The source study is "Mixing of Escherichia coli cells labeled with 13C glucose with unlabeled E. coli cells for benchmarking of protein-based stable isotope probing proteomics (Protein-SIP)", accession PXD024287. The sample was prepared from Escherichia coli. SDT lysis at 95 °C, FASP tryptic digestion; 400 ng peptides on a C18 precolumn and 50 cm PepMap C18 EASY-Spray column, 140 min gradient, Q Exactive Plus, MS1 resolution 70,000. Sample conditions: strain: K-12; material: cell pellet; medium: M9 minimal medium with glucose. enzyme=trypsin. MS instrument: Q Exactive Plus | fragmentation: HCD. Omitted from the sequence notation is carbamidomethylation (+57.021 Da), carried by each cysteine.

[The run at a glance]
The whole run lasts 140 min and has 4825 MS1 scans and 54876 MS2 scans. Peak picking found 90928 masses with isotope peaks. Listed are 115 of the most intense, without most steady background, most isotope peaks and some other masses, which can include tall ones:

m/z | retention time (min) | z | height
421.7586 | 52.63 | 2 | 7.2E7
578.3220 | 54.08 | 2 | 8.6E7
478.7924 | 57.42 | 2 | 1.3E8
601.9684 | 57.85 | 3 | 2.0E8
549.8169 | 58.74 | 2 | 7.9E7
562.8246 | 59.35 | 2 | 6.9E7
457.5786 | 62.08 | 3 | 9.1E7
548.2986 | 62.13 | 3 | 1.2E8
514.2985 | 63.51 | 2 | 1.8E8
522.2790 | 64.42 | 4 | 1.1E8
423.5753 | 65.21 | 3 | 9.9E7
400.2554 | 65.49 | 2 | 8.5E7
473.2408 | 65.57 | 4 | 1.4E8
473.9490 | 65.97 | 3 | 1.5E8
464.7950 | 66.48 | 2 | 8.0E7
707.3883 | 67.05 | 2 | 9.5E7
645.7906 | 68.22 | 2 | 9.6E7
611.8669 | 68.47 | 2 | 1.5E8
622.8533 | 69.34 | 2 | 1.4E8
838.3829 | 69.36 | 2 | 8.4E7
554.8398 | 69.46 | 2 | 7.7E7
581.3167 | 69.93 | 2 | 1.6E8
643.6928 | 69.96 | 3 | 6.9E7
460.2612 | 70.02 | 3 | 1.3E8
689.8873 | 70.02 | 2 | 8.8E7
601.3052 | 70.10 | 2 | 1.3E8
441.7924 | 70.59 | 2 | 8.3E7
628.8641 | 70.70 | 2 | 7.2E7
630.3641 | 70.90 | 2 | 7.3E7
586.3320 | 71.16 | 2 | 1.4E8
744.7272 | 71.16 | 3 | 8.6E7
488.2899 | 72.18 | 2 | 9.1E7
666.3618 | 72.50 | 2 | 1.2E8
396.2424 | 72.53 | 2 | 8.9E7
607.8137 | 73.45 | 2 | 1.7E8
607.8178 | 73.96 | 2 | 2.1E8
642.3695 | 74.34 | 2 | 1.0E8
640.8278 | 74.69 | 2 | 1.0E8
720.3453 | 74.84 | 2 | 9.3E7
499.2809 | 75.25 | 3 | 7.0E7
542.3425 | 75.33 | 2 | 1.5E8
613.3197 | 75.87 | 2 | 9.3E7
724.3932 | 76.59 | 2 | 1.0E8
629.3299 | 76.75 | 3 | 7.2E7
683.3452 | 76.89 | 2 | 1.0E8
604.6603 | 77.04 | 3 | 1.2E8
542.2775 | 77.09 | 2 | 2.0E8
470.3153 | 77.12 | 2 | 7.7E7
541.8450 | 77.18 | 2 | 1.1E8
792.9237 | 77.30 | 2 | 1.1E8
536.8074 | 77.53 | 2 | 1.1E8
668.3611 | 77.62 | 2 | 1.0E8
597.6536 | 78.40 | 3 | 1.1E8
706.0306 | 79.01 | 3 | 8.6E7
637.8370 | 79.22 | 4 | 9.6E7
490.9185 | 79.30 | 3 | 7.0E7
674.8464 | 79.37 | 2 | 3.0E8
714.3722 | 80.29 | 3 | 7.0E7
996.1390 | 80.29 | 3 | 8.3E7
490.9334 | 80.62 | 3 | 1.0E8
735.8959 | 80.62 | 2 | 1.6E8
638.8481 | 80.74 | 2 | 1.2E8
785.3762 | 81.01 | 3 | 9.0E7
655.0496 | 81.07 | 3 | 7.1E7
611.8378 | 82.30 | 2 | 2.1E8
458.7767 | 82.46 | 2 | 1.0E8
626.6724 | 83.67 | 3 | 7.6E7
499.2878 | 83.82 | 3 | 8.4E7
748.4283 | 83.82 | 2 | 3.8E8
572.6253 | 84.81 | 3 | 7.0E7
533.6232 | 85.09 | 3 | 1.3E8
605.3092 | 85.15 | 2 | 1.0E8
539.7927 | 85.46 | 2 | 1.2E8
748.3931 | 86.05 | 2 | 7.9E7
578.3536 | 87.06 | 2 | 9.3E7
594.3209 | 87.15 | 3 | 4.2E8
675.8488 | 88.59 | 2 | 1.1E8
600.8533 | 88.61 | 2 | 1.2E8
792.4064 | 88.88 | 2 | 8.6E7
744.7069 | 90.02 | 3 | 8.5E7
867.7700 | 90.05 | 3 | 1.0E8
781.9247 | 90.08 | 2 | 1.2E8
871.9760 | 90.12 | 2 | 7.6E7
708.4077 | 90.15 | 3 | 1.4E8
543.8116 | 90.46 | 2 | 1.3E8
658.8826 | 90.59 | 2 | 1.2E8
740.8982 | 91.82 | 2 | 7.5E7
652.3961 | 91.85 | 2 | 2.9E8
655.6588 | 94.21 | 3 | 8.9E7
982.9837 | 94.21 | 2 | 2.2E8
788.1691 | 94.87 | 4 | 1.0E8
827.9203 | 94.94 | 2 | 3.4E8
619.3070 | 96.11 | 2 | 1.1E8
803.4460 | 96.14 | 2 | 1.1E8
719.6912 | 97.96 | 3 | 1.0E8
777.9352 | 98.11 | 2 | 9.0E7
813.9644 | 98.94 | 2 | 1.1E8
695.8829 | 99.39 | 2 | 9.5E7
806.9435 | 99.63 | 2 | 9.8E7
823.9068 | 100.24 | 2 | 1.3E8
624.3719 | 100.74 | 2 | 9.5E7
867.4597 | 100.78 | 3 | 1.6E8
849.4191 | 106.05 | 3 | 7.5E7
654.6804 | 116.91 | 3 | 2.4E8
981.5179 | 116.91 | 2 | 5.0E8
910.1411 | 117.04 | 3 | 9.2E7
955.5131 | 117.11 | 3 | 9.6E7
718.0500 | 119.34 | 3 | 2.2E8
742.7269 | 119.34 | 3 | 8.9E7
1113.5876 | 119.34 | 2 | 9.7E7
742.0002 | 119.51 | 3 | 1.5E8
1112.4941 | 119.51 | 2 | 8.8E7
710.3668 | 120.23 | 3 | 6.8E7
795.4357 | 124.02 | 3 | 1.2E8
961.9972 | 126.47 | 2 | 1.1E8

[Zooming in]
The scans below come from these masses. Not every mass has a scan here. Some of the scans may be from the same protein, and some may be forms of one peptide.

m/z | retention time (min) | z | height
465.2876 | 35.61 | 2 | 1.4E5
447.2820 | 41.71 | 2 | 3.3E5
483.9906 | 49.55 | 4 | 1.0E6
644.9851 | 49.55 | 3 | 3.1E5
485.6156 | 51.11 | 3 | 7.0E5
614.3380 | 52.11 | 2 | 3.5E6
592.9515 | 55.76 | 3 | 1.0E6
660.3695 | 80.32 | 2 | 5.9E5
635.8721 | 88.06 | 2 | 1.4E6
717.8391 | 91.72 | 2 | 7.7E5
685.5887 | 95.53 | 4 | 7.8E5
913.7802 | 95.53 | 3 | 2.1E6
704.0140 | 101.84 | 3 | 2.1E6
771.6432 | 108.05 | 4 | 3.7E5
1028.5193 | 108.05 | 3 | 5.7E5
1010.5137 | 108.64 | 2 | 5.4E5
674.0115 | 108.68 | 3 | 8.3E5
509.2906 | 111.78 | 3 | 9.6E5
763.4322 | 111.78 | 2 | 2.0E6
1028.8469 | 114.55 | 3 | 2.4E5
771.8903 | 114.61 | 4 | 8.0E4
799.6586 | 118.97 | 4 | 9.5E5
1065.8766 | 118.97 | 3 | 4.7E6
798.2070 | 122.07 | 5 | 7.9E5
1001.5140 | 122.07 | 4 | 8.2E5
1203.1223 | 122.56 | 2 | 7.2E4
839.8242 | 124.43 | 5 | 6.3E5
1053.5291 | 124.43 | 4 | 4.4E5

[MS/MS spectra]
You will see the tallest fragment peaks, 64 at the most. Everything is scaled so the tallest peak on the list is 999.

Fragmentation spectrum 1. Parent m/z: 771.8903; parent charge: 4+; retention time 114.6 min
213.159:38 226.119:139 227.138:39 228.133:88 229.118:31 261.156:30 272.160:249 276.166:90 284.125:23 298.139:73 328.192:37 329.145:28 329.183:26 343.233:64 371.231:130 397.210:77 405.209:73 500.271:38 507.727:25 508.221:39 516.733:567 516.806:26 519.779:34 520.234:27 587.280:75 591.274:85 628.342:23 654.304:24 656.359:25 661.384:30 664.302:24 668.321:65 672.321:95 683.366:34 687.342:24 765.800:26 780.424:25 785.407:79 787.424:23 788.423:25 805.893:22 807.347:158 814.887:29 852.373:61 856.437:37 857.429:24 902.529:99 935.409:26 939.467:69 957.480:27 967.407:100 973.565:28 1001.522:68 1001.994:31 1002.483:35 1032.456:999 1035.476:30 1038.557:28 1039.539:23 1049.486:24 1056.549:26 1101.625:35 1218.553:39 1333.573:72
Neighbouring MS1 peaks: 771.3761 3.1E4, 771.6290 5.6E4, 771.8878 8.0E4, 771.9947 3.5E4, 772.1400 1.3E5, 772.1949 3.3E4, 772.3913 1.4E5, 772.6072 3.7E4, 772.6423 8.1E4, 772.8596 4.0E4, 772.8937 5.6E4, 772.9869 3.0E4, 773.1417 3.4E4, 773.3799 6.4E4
ID: SALVEN[Deamidated]GIATVQAGAGVVLDSVPQSEADETR (0.98)
Peak assignments: int. LV (213.159); int. PQ (226.119); int. VQ (228.133); int. VE (229.118); b3 (272.160); y2 (276.166); int. TVQ (329.183); a4 (343.233); b4 (371.231); y3 (405.209); b5 (500.271); y9-H2O++ (507.727); y9-NH3++ (508.221); y9++ (516.733); y4 (520.234); y5 (591.274); b7-H2O (654.304); b7 (672.321); b8 (785.407); y7 (807.347); b9 (856.437); y8 (935.409); b10-H2O (939.467); b10 (957.480); y9 (1032.456); b11-H2O (1038.557); b11-NH3 (1039.539); b11 (1056.549); y11 (1218.553); y12 (1333.573)

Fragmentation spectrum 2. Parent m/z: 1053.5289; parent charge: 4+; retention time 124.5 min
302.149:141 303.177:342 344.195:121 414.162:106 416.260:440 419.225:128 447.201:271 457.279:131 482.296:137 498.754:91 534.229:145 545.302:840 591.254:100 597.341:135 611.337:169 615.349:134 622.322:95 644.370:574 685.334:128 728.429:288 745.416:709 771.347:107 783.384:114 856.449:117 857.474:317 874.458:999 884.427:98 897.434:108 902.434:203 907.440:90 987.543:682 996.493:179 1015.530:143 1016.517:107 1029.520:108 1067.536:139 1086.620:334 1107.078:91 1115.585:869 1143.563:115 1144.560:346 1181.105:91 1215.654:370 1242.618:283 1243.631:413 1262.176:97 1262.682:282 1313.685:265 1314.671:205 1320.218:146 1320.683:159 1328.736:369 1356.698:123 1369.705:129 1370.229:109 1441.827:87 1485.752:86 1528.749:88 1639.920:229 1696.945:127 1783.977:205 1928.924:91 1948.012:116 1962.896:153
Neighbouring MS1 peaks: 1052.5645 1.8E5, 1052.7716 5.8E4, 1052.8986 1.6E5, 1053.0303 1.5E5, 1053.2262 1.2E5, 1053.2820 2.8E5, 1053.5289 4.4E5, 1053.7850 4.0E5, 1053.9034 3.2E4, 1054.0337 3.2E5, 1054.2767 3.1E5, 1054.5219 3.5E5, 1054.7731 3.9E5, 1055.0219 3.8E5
ID: FVPLSALEGDNVASQSESM[Oxidation]PWYSGPTLLEVLETVEIQR picked at isotope +3 (0.98)
Peak assignments: y2 (303.177); b3 (344.195); y3 (416.260); int. PWY (447.201); b4 (457.279); int. PLSAL (482.296); int. PWYS (534.229); y4 (545.302); int. PWYSG (591.254); b6-H2O (597.341); int. PLSALE (611.337); b6 (615.349); y5 (644.370); b7 (728.429); y6 (745.416); y7-H2O (856.449); b8 (857.474); y7 (874.458); y8 (987.543); b10 (1029.520); y9 (1086.620); y19-NH3++ (1107.078); y19++ (1115.585); b11 (1143.563); b11 13C (1144.560); y10 (1215.654); y11 (1328.736); y12 (1441.827); b15 (1528.749); y14 (1639.920); y15 (1696.945); y16 (1783.977)

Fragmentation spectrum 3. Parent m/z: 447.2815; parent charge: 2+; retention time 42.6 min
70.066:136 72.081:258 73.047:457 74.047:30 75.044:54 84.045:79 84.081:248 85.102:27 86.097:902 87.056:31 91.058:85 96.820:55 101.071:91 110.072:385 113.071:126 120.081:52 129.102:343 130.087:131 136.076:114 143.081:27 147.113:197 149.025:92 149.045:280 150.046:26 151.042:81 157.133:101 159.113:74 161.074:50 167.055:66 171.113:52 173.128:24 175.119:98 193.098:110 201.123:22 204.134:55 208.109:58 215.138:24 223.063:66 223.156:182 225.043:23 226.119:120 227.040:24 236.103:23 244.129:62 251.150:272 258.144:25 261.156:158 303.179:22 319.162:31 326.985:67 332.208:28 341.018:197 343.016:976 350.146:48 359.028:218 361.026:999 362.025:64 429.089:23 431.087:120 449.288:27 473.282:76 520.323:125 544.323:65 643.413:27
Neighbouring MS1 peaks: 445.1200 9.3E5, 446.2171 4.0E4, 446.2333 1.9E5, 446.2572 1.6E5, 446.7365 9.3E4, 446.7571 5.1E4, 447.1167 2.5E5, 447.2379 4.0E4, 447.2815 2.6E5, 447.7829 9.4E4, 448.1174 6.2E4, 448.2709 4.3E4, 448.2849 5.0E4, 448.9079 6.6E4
ID: HLVVAINK (0.99)
Peak assignments: Imm-V (72.081); Imm-K-NH3 (84.081); Imm-L/I (86.097); Imm-N (87.056); Imm-H (110.072); y1-H2O (129.102); y1-NH3 (130.087); y1 (147.113); a2 (223.156); y2-NH3 (244.129); b2 (251.150); y2 (261.156); b3-H2O (332.208); b4 (449.288); b5 (520.323); y6 (643.413)

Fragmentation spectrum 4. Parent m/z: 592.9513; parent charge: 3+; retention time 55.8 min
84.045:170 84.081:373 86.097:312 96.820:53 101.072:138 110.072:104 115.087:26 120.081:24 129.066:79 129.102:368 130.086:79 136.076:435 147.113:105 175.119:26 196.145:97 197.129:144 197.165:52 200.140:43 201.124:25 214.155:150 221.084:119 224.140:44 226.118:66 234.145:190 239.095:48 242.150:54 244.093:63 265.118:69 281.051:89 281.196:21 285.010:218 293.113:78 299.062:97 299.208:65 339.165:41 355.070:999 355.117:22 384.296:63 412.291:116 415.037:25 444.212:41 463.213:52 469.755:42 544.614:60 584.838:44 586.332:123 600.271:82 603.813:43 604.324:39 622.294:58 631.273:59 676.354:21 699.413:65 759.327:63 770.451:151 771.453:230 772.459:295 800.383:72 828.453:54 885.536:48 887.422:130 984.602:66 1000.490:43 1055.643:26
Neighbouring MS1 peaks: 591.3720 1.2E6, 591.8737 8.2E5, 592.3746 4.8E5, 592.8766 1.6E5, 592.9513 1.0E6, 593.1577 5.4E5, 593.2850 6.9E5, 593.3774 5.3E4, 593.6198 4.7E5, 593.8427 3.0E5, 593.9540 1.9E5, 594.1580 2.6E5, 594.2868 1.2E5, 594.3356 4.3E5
ID: QIYEDQLSSLHNDSK (0.99)
Peak assignments: Imm-E-H2O (84.045); Imm-K-NH3 (84.081); Imm-L/I (86.097); a1 (101.072); Imm-H (110.072); y1-H2O (129.102); y1-NH3 (130.086); Imm-Y (136.076); y1 (147.113); a2 (214.155); b2-H2O (224.140); y2 (234.145); b2 (242.150); y8++ (444.212); y4 (463.213); y5 (600.271); y11++ (622.294); b5-H2O (631.273); b6-H2O (759.327); y7 (800.383); y8 (887.422); y9 (1000.490)

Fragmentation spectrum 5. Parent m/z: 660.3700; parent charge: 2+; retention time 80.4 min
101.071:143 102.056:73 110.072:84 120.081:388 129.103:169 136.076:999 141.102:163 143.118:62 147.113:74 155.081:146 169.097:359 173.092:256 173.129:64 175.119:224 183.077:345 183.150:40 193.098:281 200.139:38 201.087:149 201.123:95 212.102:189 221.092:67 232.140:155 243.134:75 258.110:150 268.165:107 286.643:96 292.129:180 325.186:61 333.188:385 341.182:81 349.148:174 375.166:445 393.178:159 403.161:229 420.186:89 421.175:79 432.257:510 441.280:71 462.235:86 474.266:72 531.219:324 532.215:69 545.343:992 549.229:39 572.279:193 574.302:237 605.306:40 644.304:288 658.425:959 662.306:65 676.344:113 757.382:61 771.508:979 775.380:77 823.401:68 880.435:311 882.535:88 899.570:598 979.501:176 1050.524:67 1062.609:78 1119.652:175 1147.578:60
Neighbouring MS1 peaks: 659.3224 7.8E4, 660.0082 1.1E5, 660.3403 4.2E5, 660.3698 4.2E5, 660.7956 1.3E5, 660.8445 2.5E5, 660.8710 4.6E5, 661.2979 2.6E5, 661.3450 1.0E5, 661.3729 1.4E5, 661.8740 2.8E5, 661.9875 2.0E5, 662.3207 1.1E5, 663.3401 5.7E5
ID: EAGYQLIIVTGR (0.99)
Peak assignments: Imm-Q (101.071); a1 (102.056); Imm-Y (136.076); a2 (173.092); int. VT-CO (173.129); y1 (175.119); b2-H2O (183.077); int. GY-CO (193.098); b2 (201.087); int. VT (201.123); int. GY (221.092); y2 (232.140); b3 (258.110); int. YQ (292.129); y3 (333.188); int. GYQ (349.148); a4 (393.178); b4-H2O (403.161); int. AGYQ (420.186); b4 (421.175); y4 (432.257); y8-H2O++ (441.280); int. GYQL (462.235); b5-H2O (531.219); y5 (545.343); b5 (549.229); b6-H2O (644.304); y6 (658.425); b6 (662.306); b7-H2O (757.382); y7 (771.508); y8-NH3 (882.535); y8 (899.570); y10 (1119.652)

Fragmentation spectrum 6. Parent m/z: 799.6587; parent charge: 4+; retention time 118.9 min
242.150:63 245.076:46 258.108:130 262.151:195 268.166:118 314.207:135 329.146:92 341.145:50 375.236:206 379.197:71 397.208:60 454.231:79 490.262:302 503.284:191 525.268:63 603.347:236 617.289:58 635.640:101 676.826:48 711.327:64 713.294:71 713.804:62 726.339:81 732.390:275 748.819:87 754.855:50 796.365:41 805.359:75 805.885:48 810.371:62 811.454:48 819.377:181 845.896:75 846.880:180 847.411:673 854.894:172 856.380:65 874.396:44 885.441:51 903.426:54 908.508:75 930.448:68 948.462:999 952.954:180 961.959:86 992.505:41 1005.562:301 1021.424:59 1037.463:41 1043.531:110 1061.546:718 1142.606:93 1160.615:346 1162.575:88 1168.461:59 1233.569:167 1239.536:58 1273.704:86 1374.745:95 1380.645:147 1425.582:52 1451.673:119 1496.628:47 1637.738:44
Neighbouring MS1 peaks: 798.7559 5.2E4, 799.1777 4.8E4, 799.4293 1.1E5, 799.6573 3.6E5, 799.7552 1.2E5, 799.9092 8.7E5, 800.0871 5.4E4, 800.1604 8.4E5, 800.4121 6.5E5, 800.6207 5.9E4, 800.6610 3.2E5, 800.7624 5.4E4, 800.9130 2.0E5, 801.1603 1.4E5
ID: IVTFDGDREEAFAGEAITLVLTDEIDISR (0.99)
Peak assignments: int. DE (245.076); int. AGE (258.108); y2 (262.151); b3 (314.207); int. AGEA (329.146); y3 (375.236); y4 (490.262); y5 (603.347); b11++ (617.289); b13++ (726.339); y6 (732.390); b14++ (754.855); b15-H2O++ (810.371); b15++ (819.377); b16-H2O++ (845.896); y7 (847.411); b16++ (854.894); y8-H2O (930.448); y8 (948.462); b18-H2O++ (952.954); b18++ (961.959); y9-H2O (1043.531); y9 (1061.546); y10-H2O (1142.606); y10 (1160.615); b11 (1233.569); y11 (1273.704); y12 (1374.745); b12 (1380.645); b13 (1451.673); b15 (1637.738)

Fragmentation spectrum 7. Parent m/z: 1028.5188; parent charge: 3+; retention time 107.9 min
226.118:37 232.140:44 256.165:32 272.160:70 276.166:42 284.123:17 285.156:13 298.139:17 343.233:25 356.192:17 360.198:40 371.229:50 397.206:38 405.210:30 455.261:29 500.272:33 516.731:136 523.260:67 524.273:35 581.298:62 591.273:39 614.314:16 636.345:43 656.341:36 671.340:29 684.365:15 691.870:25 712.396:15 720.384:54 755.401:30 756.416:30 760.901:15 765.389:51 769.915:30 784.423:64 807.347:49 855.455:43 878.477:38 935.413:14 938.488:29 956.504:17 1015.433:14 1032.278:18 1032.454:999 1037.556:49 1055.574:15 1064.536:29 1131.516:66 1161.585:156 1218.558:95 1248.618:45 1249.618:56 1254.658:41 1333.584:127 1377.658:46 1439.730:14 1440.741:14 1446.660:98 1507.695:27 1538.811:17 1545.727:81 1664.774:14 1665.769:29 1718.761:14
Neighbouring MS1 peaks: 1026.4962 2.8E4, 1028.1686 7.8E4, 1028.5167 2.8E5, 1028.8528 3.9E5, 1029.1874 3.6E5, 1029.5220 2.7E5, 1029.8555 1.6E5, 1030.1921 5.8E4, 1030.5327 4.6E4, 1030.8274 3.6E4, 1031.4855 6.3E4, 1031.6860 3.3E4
Against scan 1, this peptide measures about 1.00 Da lighter. Shared peaks include scan 1's y3, y5, y7, y8, y9, y9++, y11 and y12. Moved by the same mass: scan 1's b8 to 784.423, b9 to 855.455, b10 to 956.504, b11 to 1055.574.
ID: SALVENGIATVQAGAGVVLDSVPQSEADETR (0.99)
Peak assignments: int. PQ (226.118); int. GVV (256.165); b3 (272.160); y2 (276.166); int. NGI (285.156); a4 (343.233); int. NGIA (356.192); b4 (371.229); y3 (405.210); b5 (500.272); y9++ (516.731); y5 (591.273); b6 (614.314); b7 (671.340); b8 (784.423); y7 (807.347); b9 (855.455); y8 (935.413); b10-H2O (938.488); b10 (956.504); y9-NH3 (1015.433); y9 (1032.454); b11-H2O (1037.556); b11 (1055.574); y21++ (1064.536); y10 (1131.516); y11 (1218.558); b13 (1254.658); y12 (1333.584); b16 (1439.730); b16 13C (1440.741); y13 (1446.660); b17 (1538.811); y14 (1545.727)

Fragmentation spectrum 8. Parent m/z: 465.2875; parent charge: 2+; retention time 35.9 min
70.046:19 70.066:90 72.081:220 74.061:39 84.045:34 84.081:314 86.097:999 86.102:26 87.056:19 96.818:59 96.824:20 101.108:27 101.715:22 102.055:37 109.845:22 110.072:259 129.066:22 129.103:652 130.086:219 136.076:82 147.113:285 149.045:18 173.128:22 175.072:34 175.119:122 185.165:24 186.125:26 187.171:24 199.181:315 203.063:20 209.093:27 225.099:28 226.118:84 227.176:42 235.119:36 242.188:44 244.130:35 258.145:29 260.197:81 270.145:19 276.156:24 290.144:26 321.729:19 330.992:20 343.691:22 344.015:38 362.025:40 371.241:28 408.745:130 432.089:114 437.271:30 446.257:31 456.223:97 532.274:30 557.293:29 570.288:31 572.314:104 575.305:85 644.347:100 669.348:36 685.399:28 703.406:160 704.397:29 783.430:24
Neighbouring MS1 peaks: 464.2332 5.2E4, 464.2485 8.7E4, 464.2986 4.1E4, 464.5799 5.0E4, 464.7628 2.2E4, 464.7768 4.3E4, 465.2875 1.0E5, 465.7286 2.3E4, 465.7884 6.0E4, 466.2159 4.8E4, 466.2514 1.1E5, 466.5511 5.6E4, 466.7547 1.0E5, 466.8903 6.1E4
ID: ILKEGIEK (0.90)
Peak assignments: Imm-E-H2O (84.045); Imm-K-NH3 (84.081); Imm-L/I (86.097); Imm-K (101.108); Imm-E (102.055); y1-H2O (129.103); y1-NH3 (130.086); y1 (147.113); a2 (199.181); b2 (227.176); int. LK (242.188); y2-H2O (258.145); y2 (276.156); y6-NH3++ (343.691); y7++ (408.745); y4 (446.257); y5-H2O (557.293); y5 (575.305); y6-H2O (685.399); y6 (703.406)

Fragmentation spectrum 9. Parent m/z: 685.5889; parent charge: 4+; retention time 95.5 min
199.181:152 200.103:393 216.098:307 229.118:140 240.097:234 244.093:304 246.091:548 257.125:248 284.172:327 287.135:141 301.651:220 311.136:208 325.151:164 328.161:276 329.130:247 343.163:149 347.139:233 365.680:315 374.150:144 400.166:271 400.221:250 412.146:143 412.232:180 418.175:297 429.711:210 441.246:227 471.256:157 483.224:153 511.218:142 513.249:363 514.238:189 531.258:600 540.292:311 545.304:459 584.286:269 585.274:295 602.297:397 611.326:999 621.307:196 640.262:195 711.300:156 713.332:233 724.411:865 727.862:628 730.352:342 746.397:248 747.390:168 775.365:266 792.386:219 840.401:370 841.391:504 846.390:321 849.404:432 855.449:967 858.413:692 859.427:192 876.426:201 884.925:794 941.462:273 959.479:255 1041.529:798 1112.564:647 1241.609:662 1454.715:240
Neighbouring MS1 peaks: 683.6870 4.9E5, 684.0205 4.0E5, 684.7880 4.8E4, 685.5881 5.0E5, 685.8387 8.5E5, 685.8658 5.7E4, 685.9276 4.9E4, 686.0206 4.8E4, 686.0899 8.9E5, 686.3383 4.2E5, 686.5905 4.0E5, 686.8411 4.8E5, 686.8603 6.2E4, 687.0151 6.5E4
ID: MNTALAQQIANEGGVEAWMIAQQHK (0.99)
Peak assignments: int. AQ (200.103); int. NT (216.098); int. VE (229.118); int. NE (244.093); b2 (246.091); int. QQ (257.125); y2 (284.172); int. NTA (287.135); int. AQQ (328.161); b3-H2O (329.130); int. EGGV (343.163); b3 (347.139); b4-H2O (400.166); int. NTAL (400.221); y3 (412.232); b4 (418.175); int. LAQQ (441.246); b5-H2O (513.249); b5-NH3 (514.238); b5 (531.258); y4 (540.292); b6-H2O (584.286); b6-NH3 (585.274); b6 (602.297); y5 (611.326); y10++ (621.307); b7-NH3 (713.332); y6 (724.411); y13++ (727.862); b7 (730.352); y14++ (792.386); b8-H2O (840.401); b8-NH3 (841.391); y15++ (849.404); y7 (855.449); b8 (858.413); y16++ (884.925); y17++ (941.462); y8 (1041.529); y9 (1112.564); y10 (1241.609); y13 (1454.715)
Probable co-eluting peptide: NMQPGETLLIIADDPATTR [z=3] - b3 (374.150); y5 (545.304); y8 (846.390); y9 (959.479)

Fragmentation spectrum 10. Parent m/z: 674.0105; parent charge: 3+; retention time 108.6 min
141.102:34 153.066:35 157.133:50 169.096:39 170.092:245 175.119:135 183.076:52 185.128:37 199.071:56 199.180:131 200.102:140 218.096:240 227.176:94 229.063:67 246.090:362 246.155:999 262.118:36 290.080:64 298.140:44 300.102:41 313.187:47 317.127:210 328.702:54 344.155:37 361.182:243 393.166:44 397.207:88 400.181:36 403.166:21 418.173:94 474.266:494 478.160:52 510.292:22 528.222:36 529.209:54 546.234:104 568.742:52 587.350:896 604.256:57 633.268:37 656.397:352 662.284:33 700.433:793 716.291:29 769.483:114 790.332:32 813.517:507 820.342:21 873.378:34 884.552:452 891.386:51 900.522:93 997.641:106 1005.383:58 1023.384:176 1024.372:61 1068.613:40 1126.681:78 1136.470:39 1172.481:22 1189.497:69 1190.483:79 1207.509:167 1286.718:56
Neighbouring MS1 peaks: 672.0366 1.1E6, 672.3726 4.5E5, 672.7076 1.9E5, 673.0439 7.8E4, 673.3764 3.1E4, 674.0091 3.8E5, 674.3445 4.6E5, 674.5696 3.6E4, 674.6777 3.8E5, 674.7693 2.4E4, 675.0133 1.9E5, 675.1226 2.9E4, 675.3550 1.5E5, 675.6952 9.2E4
ID: NMATGASTCELAILLIDAR (0.99)
Peak assignments: int. LA-CO (157.133); y1 (175.119); int. LA (185.128); int. IL-CO (199.180); a2 (218.096); int. IL (227.176); b2-NH3 (229.063); b2 (246.090); y2 (246.155); int. CE (290.080); b3-NH3 (300.102); b3 (317.127); y3-NH3 (344.155); y3 (361.182); int. CEL (403.166); b4 (418.173); y4 (474.266); int. STCE (478.160); b6-H2O (528.222); b6-NH3 (529.209); b6 (546.234); y5 (587.350); b7 (633.268); y6 (700.433); y7 (813.517); y8 (884.552); y9 (997.641); b10-H2O (1005.383); b10 (1023.384); y10 (1126.681); b11 (1136.470); b12-H2O (1189.497); b12-NH3 (1190.483); b12 (1207.509); y11 (1286.718)

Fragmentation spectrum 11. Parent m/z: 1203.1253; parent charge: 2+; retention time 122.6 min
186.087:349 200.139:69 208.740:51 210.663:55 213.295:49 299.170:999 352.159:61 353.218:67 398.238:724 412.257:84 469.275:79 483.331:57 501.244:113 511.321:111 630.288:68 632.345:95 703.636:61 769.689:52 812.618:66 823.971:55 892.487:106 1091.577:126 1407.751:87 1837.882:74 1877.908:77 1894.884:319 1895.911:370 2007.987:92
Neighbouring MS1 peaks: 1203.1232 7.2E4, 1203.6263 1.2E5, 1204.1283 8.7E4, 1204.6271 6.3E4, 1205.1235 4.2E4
ID: ANIVIGDNTTDSIAQFIYSHLI (0.90)
Peak assignments: b2 (186.087); b3 (299.170); b4 (398.238); y4 (469.275); int. IYSH (501.244); b5 (511.321); y7 (892.487); y9 (1091.577); y16 (1837.882); y18 (2007.987)

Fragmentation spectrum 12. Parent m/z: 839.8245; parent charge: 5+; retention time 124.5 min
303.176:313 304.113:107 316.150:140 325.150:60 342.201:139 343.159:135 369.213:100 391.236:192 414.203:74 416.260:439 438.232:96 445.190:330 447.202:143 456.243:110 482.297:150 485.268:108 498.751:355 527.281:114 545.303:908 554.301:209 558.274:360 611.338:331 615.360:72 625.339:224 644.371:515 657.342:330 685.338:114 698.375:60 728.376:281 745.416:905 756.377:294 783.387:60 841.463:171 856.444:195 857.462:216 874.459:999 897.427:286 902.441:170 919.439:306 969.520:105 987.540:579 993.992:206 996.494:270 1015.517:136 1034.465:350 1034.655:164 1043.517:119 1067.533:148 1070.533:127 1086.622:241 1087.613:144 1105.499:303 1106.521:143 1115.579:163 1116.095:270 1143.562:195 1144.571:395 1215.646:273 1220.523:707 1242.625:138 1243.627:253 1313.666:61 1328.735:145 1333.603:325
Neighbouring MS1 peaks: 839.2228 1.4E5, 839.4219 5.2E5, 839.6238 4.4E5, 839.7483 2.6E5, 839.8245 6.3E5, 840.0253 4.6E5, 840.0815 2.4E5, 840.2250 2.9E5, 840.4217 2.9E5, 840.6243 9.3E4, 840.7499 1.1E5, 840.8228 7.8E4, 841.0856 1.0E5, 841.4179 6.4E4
ID: FVPLSALEGDNVASQSESMPWYSGPTLLEVLETVEIQR picked at isotope +3 (0.90)
Peak assignments: y2 (303.176); int. SES (304.113); int. LEV (342.201); int. SGPT (343.159); int. PLSA (369.213); y3 (416.260); int. PWY (447.202); int. PLSAL (482.297); y8-H2O++ (485.268); y4 (545.303); int. PLSALE (611.338); y5 (644.371); y6 (745.416); y7-H2O (856.444); b8 (857.462); y7 (874.459); y8-H2O (969.520); y8 (987.540); y9 (1086.622); y19++ (1115.579); b11 (1143.562); b11 13C (1144.571); y10 (1215.646); b12 (1242.625); b12 13C (1243.627); b13 (1313.666); y11 (1328.735)

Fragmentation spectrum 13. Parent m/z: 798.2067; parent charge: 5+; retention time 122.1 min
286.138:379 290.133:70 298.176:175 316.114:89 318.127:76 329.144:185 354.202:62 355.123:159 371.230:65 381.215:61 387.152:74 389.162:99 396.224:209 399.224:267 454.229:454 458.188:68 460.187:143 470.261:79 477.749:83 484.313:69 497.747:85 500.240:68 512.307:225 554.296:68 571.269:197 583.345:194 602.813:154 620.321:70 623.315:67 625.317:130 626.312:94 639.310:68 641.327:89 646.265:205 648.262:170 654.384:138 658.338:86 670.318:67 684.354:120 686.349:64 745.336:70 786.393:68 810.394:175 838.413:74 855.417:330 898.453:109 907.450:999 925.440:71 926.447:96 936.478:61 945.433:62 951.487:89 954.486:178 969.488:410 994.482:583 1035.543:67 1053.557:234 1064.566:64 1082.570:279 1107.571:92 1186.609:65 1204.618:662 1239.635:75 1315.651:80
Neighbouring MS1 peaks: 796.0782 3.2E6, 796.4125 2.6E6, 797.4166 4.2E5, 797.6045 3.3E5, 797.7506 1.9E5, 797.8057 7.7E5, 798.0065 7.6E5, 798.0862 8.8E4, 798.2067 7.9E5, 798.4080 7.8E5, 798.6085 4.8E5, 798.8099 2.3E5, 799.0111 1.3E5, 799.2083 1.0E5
ID: GDLLLAADEALPAVQSASVDVVWMAEQPLSPGQSYDIK picked at isotope +3 (0.90)
Peak assignments: b3 (286.138); int. WM-CO (290.133); int. PLS (298.176); int. ADE (316.114); int. WM (318.127); int. AEQ (329.144); a4 (371.230); b4-H2O (381.215); int. AADE (387.152); int. WMA (389.162); int. PAVQ (396.224); b4 (399.224); y8++ (454.229); int. MAEQ (460.187); a5 (484.313); y9++ (497.747); b5 (512.307); int. PAVQSA (554.296); b6 (583.345); y11++ (602.813); y5 (625.317); int. PGQSYD (648.262); b7 (654.384); y7 (810.394); b9 (898.453); y8 (907.450); y16++ (925.440); b10 (969.488); y9 (994.482); b11-H2O (1064.566); b11 (1082.570); y10 (1107.571); y11-H2O (1186.609); y11 (1204.618); y12-NH3 (1315.651)

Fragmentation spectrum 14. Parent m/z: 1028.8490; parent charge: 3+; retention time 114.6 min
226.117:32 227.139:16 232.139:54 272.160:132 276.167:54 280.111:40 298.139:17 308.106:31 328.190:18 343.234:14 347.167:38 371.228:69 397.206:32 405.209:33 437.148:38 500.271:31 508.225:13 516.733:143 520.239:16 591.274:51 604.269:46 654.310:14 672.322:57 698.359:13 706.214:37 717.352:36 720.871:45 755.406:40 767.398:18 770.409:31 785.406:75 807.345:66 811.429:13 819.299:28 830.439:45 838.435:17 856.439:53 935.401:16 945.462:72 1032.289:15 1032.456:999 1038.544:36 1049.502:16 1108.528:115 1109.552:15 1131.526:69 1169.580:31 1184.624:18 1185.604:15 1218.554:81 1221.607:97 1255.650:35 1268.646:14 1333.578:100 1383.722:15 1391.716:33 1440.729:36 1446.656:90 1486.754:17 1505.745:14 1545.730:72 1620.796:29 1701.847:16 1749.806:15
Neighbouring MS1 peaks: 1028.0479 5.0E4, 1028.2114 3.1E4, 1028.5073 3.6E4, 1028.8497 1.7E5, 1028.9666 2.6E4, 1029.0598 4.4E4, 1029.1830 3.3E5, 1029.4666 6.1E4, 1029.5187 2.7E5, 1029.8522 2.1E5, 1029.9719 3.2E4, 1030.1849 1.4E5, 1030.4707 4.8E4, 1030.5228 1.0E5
The same neutral mass as scan 1, in a different charge state and at about the same time. The peaks in common include scan 1's y4, y5, y7, y8, y9, y9++, y11 and y12.
ID: SALVEN[Deamidated]GIATVQAGAGVVLDSVPQSEADETR (0.98)
Peak assignments: int. PQ (226.117); b3 (272.160); y2 (276.167); a4 (343.234); b4 (371.228); y3 (405.209); b5 (500.271); y9-NH3++ (508.225); y9++ (516.733); y4 (520.239); y5 (591.274); b7-H2O (654.310); b7 (672.322); b8-H2O (767.398); b8 (785.406); y7 (807.345); b9-H2O (838.435); b9 (856.439); y8 (935.401); y9 (1032.456); b11-H2O (1038.544); y10 (1131.526); b12 (1184.624); y11 (1218.554); b13 (1255.650); y12 (1333.578); b15 (1383.722); b16 (1440.729); y13 (1446.656); y14 (1545.730); y16 (1701.847)

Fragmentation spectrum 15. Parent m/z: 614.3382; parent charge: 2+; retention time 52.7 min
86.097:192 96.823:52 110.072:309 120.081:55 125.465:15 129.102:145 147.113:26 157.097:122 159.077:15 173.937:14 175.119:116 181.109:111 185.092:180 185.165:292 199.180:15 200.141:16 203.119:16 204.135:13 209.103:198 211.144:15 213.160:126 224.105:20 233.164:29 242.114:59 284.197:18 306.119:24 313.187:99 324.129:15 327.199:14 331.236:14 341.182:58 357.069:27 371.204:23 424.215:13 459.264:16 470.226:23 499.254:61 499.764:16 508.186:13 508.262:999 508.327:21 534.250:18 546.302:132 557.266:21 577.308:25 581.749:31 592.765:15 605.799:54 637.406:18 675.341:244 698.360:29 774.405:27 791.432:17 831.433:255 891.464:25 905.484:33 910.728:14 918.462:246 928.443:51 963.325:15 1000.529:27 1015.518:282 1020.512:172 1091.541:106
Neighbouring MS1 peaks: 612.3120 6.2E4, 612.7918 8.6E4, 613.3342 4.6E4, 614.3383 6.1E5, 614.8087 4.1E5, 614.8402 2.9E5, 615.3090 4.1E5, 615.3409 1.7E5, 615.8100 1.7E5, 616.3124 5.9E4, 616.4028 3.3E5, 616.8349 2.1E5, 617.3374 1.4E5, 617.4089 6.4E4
ID: VLPSGVESNVAR (0.99)
Peak assignments: Imm-L/I (86.097); int. GV-CO (129.102); int. GV (157.097); y1 (175.119); int. PS (185.092); a2 (185.165); int. LP (211.144); b2 (213.160); int. PSG-H2O (224.105); int. PSG (242.114); int. PSGV (341.182); y4 (459.264); int. PSGVE (470.226); y10-H2O++ (499.254); y10++ (508.262); y5 (546.302); y6 (675.341); y7 (774.405); y8 (831.433); y9 (918.462); y10 (1015.518)
Probable co-eluting peptide: HADNTLTFGPR [z=2] - b2 (209.103); b3 (324.129); y5 (577.308); y8 (905.484); y9 (1020.512); y10 (1091.541)

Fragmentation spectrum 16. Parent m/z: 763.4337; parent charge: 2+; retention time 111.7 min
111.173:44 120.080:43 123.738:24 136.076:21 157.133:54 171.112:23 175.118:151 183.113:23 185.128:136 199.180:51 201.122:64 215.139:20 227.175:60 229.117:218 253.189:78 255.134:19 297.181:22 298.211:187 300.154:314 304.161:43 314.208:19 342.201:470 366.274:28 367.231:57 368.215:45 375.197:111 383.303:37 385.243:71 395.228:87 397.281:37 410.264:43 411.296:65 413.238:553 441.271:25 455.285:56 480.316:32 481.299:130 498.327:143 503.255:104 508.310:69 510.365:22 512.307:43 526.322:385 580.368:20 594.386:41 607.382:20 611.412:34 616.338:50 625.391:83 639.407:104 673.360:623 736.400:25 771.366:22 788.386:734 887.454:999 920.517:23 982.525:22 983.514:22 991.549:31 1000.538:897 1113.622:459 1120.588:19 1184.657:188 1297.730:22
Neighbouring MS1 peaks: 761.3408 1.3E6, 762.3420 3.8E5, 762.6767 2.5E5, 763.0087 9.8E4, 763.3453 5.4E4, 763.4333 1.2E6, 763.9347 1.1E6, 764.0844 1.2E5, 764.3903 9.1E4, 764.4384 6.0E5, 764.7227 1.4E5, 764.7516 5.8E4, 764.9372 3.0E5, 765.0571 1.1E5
ID: LDLALLVDGLQAER (0.99)
Peak assignments: int. LA-CO (157.133); y1 (175.118); int. LA (185.128); int. LL-CO (199.180); a2 (201.122); int. LL (227.175); b2 (229.117); int. LAL (298.211); int. DLA (300.154); y2 (304.161); a3 (314.208); b3 (342.201); y3 (375.197); a4 (385.243); b4-H2O (395.228); int. ALLV (397.281); int. LALL (411.296); b4 (413.238); int. LLVD (441.271); a5 (498.327); y4 (503.255); b5-H2O (508.310); b5 (526.322); a6 (611.412); y5 (616.338); b6 (639.407); y6 (673.360); y7-NH3 (771.366); y7 (788.386); y8 (887.454); y9-H2O (982.525); y9-NH3 (983.514); y9 (1000.538); y10 (1113.622); y11 (1184.657); y12 (1297.730)
Probable co-eluting peptide: IGSFEAALLAYVDR [z=2] - b2 (171.112); y6 (736.400); y8 (920.517); y9 (991.549); y10 (1120.588)

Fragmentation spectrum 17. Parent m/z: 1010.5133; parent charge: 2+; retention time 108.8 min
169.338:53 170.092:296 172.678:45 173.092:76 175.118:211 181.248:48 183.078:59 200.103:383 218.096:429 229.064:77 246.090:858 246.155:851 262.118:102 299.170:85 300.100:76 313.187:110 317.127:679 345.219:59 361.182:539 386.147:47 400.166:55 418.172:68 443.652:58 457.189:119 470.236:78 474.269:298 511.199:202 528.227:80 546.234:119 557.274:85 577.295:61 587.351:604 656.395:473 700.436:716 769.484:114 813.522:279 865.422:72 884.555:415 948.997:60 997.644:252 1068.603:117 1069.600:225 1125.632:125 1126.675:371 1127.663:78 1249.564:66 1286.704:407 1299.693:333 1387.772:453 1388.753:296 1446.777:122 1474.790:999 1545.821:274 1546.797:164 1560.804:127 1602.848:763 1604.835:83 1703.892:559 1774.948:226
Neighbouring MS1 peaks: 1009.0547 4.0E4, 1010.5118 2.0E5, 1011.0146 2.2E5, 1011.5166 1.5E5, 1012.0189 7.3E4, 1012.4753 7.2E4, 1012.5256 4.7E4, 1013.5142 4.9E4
The same neutral mass as scan 10, in a different charge state and at about the same time. Shared peaks include that scan's y4, y5, y6, y7, y8, y9, y10 and y11.
ID: NMATGASTCELAILLIDAR (0.99)
Peak assignments: int. AT (173.092); y1 (175.118); a2 (218.096); b2-NH3 (229.064); b2 (246.090); y2 (246.155); b3-NH3 (300.100); b3 (317.127); y3 (361.182); b4-H2O (400.166); b4 (418.172); b5-H2O (457.189); y4 (474.269); b6-H2O (528.227); b6 (546.234); y5 (587.351); y6 (700.436); y7 (813.522); y8 (884.555); y9 (997.644); y10 (1126.675); y11 (1286.704); y12 (1387.772); y13 (1474.790); y14 (1545.821); y15 (1602.848); y16 (1703.892); y17 (1774.948)
Probable co-eluting peptide: AQIFNFSSGPAMLPAEVLK [z=2] - b2 (200.103); b3 (313.187); y6 (656.395); y7 (769.484); y10 (1068.603); y11 (1125.632); y13 (1299.693); y15 (1560.804)

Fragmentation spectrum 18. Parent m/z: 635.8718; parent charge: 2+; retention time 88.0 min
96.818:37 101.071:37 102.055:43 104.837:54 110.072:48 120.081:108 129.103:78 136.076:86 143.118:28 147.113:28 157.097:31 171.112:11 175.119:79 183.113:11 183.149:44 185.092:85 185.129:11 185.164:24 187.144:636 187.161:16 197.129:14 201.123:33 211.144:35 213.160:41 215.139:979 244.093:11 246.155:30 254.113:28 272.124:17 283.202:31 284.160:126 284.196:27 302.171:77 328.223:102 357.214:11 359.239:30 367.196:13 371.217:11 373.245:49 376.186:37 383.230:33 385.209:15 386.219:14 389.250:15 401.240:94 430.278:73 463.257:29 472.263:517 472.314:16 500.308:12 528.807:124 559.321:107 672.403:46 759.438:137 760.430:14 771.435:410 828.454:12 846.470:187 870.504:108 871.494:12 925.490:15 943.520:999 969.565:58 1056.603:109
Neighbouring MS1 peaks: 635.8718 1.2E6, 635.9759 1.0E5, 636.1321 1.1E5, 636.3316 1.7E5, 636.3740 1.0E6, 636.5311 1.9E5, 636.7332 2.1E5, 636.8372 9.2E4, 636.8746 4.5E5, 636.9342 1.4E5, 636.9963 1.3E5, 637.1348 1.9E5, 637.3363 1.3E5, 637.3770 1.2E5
ID: TLLPSSIEALAR (0.99)
Peak assignments: Imm-E (102.055); int. PS-CO (157.097); y1 (175.119); int. SI-H2O (183.113); int. LP-CO (183.149); int. PS (185.092); int. AL (185.129); a2 (187.144); b2-H2O (197.129); int. SI (201.123); int. LP (211.144); b2 (215.139); y2 (246.155); int. PSS-H2O (254.113); int. PSS (272.124); b3 (328.223); y3 (359.239); y7-H2O++ (371.217); int. LPSS (385.209); y4 (430.278); y9-H2O++ (463.257); y9++ (472.263); y10++ (528.807); y5 (559.321); y6 (672.403); y7 (759.438); y8-H2O (828.454); y8 (846.470); y9 (943.520); y10 (1056.603)

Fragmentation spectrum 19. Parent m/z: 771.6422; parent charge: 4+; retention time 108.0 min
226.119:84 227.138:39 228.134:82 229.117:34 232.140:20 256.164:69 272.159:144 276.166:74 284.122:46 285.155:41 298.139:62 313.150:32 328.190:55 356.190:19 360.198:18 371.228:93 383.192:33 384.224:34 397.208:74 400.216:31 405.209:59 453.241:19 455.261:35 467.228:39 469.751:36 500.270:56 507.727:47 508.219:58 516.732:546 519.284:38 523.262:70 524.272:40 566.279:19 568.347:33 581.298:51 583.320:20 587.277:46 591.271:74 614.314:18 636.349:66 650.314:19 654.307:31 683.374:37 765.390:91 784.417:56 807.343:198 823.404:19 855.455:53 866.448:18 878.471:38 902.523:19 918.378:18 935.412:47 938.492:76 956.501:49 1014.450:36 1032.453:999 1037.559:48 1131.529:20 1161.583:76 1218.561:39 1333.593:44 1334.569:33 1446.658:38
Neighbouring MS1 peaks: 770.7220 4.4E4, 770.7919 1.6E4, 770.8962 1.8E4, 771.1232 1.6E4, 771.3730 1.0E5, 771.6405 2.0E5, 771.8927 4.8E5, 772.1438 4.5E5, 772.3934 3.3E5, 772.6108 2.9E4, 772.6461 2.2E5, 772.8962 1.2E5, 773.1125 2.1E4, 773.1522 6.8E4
Same neutral mass as scan 7, at another charge and at about the same time. Recurring here: scan 7's y7, y8, y9, y9++, y10, y11, y12 and y13.
ID: SALVENGIATVQAGAGVVLDSVPQSEADETR (0.99)
Peak assignments: int. PQ (226.119); int. VQ (228.134); int. VE (229.117); int. GVV (256.164); b3 (272.159); y2 (276.166); int. NGI (285.155); int. PQS (313.150); int. NGIA (356.190); b4 (371.228); int. ATVQ (400.216); y3 (405.209); b5 (500.270); y9-H2O++ (507.727); y9-NH3++ (508.219); y9++ (516.732); y5 (591.271); b6 (614.314); b7-NH3 (654.307); b8 (784.417); y7 (807.343); b9 (855.455); y8-NH3 (918.378); y8 (935.412); b10-H2O (938.492); b10 (956.501); y9-H2O (1014.450); y9 (1032.453); b11-H2O (1037.559); y10 (1131.529); y11 (1218.561); y12 (1333.593); y13 (1446.658)

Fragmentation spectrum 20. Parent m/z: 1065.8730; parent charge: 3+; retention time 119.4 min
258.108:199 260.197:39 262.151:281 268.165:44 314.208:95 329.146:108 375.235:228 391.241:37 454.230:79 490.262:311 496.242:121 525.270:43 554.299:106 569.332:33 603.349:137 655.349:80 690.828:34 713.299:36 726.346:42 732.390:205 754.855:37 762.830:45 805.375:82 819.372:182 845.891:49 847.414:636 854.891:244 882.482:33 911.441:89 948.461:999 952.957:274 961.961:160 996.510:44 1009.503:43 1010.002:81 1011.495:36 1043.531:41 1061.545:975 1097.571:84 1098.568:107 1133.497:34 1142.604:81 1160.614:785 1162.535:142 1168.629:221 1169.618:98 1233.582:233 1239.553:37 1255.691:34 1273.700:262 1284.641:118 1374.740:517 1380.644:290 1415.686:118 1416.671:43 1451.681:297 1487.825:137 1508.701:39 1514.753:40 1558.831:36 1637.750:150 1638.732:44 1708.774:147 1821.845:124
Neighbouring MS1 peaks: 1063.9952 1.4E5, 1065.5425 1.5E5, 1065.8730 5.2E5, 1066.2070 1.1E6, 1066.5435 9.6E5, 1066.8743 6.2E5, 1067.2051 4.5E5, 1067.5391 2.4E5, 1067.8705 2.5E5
The same neutral mass as scan 6, at another charge. The peaks in common include scan 6's y5, y6, y7, y8, y9, y10, y11 and y12.
ID: IVTFDGDREEAFAGEAITLVLTDEIDISR (0.99)
Peak assignments: int. AGE (258.108); y2 (262.151); b3 (314.208); int. AGEA (329.146); y3 (375.235); y4 (490.262); y5 (603.349); b12++ (690.828); b13++ (726.346); y6 (732.390); b14++ (754.855); b15++ (819.372); b16-H2O++ (845.891); y7 (847.414); b16++ (854.891); b17++ (911.441); y8 (948.461); b18-H2O++ (952.957); b18++ (961.961); b19-H2O++ (1009.503); b19-NH3++ (1010.002); y9-H2O (1043.531); y9 (1061.545); y10-H2O (1142.604); y10 (1160.614); b10 (1162.535); b11 (1233.582); y11-H2O (1255.691); y11 (1273.700); y12 (1374.740); b12 (1380.644); b13 (1451.681); y13 (1487.825); b14 (1508.701); b15 (1637.750); b16 (1708.774); b17 (1821.845)

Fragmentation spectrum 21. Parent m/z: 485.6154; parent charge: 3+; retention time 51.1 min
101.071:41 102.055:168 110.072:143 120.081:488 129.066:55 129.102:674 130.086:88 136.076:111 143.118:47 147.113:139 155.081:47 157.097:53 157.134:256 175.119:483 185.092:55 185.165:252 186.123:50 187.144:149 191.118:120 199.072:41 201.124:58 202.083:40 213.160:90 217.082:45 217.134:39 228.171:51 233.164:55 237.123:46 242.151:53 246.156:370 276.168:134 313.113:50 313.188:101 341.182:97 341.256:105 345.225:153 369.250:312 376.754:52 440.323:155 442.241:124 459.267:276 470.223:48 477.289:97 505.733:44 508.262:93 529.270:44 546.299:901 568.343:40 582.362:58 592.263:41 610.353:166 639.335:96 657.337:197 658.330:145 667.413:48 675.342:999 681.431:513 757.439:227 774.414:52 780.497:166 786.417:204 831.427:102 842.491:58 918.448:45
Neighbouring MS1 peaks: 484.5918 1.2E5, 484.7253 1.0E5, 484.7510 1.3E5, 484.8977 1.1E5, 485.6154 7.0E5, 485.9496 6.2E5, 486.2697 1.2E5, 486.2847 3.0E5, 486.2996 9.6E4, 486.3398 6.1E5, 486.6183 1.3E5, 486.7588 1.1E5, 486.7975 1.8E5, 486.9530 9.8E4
Compared with scan 15, this peptide measures about 227.16 Da heavier. The peaks in common include scan 15's y1, y4, y5, y6, y7, y8 and y10++. Shifted by that mass: that scan's b2 to 440.323 (b4 here).
ID: VKVLPSGVESNVAR (0.98)
Peak assignments: Imm-E (102.055); int. GV-CO (129.102); int. GV (157.097); y1 (175.119); int. PS (185.092); int. VL-CO (185.165); int. ES-H2O (199.072); int. SN (202.083); int. VL (213.160); int. ES (217.082); b2 (228.171); y2 (246.156); int. PSGV (341.182); int. KVL (341.256); y3 (345.225); b4 (440.323); y4-NH3 (442.241); y4 (459.267); int. PSGVE (470.223); y10++ (508.262); y5-NH3 (529.270); y5 (546.299); y6-H2O (657.337); y6 (675.342); b7 (681.431); y7 (774.414); b8 (780.497); y8 (831.427)

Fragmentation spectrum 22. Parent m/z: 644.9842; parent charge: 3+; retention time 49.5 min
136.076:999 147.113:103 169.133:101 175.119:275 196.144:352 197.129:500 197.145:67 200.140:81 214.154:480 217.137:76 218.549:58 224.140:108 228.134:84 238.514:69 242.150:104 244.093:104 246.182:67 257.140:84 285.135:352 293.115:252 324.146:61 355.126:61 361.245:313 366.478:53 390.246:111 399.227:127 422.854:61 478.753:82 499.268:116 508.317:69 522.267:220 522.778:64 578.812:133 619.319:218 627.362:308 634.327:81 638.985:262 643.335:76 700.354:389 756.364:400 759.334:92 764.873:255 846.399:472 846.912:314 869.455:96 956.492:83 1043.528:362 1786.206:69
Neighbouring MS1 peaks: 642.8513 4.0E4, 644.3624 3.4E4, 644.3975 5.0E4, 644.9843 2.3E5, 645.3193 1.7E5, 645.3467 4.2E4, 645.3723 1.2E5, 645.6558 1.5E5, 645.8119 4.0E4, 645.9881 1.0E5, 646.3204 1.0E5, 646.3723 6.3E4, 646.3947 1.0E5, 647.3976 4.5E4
Against scan 4, the neutral mass is about 156.10 Da heavier. Shared peaks include scan 4's b2. Moved by the same mass: that scan's y2 to 390.246 (y3 here), y4 to 619.319 (y5 here), y5 to 756.364 (y6 here), y7 to 956.492 (y8 here), y8 to 1043.528 (y9 here).
ID: QIYEDQLSSLHNDSKR (0.99)
Peak assignments: Imm-Y (136.076); y1 (175.119); a2 (214.154); b2-H2O (224.140); b2 (242.150); int. DQ (244.093); int. YE (293.115); y3 (390.246); y8++ (478.753); y9++ (522.267); y10++ (578.812); y5 (619.319); y11-NH3++ (634.327); precursor-H2O+++ (638.985); y12++ (700.354); y6 (756.364); b6-H2O (759.334); y13++ (764.873); y14++ (846.399); y7 (869.455); y8 (956.492); y9 (1043.528)

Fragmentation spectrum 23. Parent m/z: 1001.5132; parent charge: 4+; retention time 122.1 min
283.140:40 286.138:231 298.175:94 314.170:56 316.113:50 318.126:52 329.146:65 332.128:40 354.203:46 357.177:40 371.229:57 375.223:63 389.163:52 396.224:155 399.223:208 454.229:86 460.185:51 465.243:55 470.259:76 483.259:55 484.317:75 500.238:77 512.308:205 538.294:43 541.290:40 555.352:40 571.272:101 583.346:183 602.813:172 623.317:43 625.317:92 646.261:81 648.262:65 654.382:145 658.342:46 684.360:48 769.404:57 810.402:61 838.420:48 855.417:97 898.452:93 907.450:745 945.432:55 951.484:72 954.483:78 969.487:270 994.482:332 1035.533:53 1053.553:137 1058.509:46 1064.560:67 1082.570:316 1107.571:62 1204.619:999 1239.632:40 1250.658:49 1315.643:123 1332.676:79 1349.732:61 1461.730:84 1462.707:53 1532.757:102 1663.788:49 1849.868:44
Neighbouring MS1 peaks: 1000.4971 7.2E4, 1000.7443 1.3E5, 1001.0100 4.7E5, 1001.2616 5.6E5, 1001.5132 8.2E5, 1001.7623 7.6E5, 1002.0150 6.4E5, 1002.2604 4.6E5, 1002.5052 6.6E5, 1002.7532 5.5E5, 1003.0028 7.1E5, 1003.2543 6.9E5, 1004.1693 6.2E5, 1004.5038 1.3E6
ID: GDLLLAADEALPAVQSASVDVVWM[Oxidation]AEQPLSPGQSYDIK picked at isotope +3 (0.80); or GDLLLAADEALPAVQSASVDVVW[Oxidation]MAEQPLSPGQSYDIK picked at isotope +3 (0.10)
The fragments leave the site open.
Peak assignments for the leading candidate: int. PGQ (283.140); b3 (286.138); int. PLS (298.175); int. EAL (314.170); int. ADE (316.113); int. AEQ (329.146); a4 (371.229); y3 (375.223); int. PAVQ (396.224); b4 (399.223); y8++ (454.229); b5 (512.308); a6 (555.352); b6 (583.346); y11++ (602.813); y5 (625.317); int. PGQSYD (648.262); b7 (654.382); b8 (769.404); y7 (810.402); b9 (898.452); y8 (907.450); b10-H2O (951.484); b10 (969.487); y9 (994.482); b11-H2O (1064.560); b11 (1082.570); y10 (1107.571); y11 (1204.619); b13 (1250.658); y12-NH3 (1315.643); y12 (1332.676); b14 (1349.732); y13 (1461.730); y14 (1532.757)

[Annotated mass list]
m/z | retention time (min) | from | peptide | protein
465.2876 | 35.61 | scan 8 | ILKEGIEK | -
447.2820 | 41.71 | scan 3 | HLVVAINK | cysN
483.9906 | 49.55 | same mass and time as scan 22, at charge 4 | QIYEDQLSSLHNDSKR | cysN
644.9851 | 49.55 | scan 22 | QIYEDQLSSLHNDSKR | cysN
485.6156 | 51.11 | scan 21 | VKVLPSGVESNVAR | cysN
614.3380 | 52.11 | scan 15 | VLPSGVESNVAR | cysN
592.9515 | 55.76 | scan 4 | QIYEDQLSSLHNDSK | cysN
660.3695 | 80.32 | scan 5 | EAGYQLIIVTGR | ybhA
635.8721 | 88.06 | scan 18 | TLLPSSIEALAR | ybhA
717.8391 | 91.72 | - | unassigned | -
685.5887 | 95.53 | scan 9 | MNTALAQQIANEGGVEAWMIAQQHK | cysN
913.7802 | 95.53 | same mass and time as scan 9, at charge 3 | MNTALAQQIANEGGVEAWMIAQQHK | cysN
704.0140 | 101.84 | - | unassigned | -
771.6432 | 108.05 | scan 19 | SALVENGIATVQAGAGVVLDSVPQSEADETR | trpE
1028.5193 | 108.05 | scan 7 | SALVENGIATVQAGAGVVLDSVPQSEADETR | trpE
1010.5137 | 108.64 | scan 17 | NMATGASTCELAILLIDAR | cysN
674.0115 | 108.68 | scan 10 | NMATGASTCELAILLIDAR | cysN
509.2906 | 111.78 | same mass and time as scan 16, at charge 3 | LDLALLVDGLQAER | cysN
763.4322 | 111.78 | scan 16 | LDLALLVDGLQAER | cysN
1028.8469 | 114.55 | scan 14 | SALVEN[Deamidated]GIATVQAGAGVVLDSVPQSEADETR | trpE
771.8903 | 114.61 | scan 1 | SALVEN[Deamidated]GIATVQAGAGVVLDSVPQSEADETR | trpE
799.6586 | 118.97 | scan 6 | IVTFDGDREEAFAGEAITLVLTDEIDISR | cysN
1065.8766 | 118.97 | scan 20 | IVTFDGDREEAFAGEAITLVLTDEIDISR | cysN
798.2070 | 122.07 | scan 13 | GDLLLAADEALPAVQSASVDVVWMAEQPLSPGQSYDIK picked at isotope +3 | cysN
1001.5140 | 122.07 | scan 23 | GDLLLAADEALPAVQSASVDVVWM[Oxidation]AEQPLSPGQSYDIK picked at isotope +3 (site uncertain) | cysN
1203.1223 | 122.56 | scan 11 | ANIVIGDNTTDSIAQFIYSHLI | ybhA
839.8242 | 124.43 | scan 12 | FVPLSALEGDNVASQSESMPWYSGPTLLEVLETVEIQR picked at isotope +3 | cysN
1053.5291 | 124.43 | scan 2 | FVPLSALEGDNVASQSESM[Oxidation]PWYSGPTLLEVLETVEIQR picked at isotope +3 | cysN

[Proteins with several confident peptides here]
- Scans 2, 3, 4, 6, 9, 10, 12, 13, 15, 16, 17, 20, 21, 22 and 23: 11 peptides of Sulfate adenylyltransferase subunit 1 (cysN, Q8X7X7). These scans cover residues 1-25, 53-68, 76-89, 123-141, 162-169, 202-239 and 278-358 of its 475 residues.
- Scans 5, 11 and 18: 3 peptides of Pyridoxal phosphate phosphatase YbhA (ybhA, P21829). These scans cover residues 20-31, 34-45 and 251-272 of its 272 residues.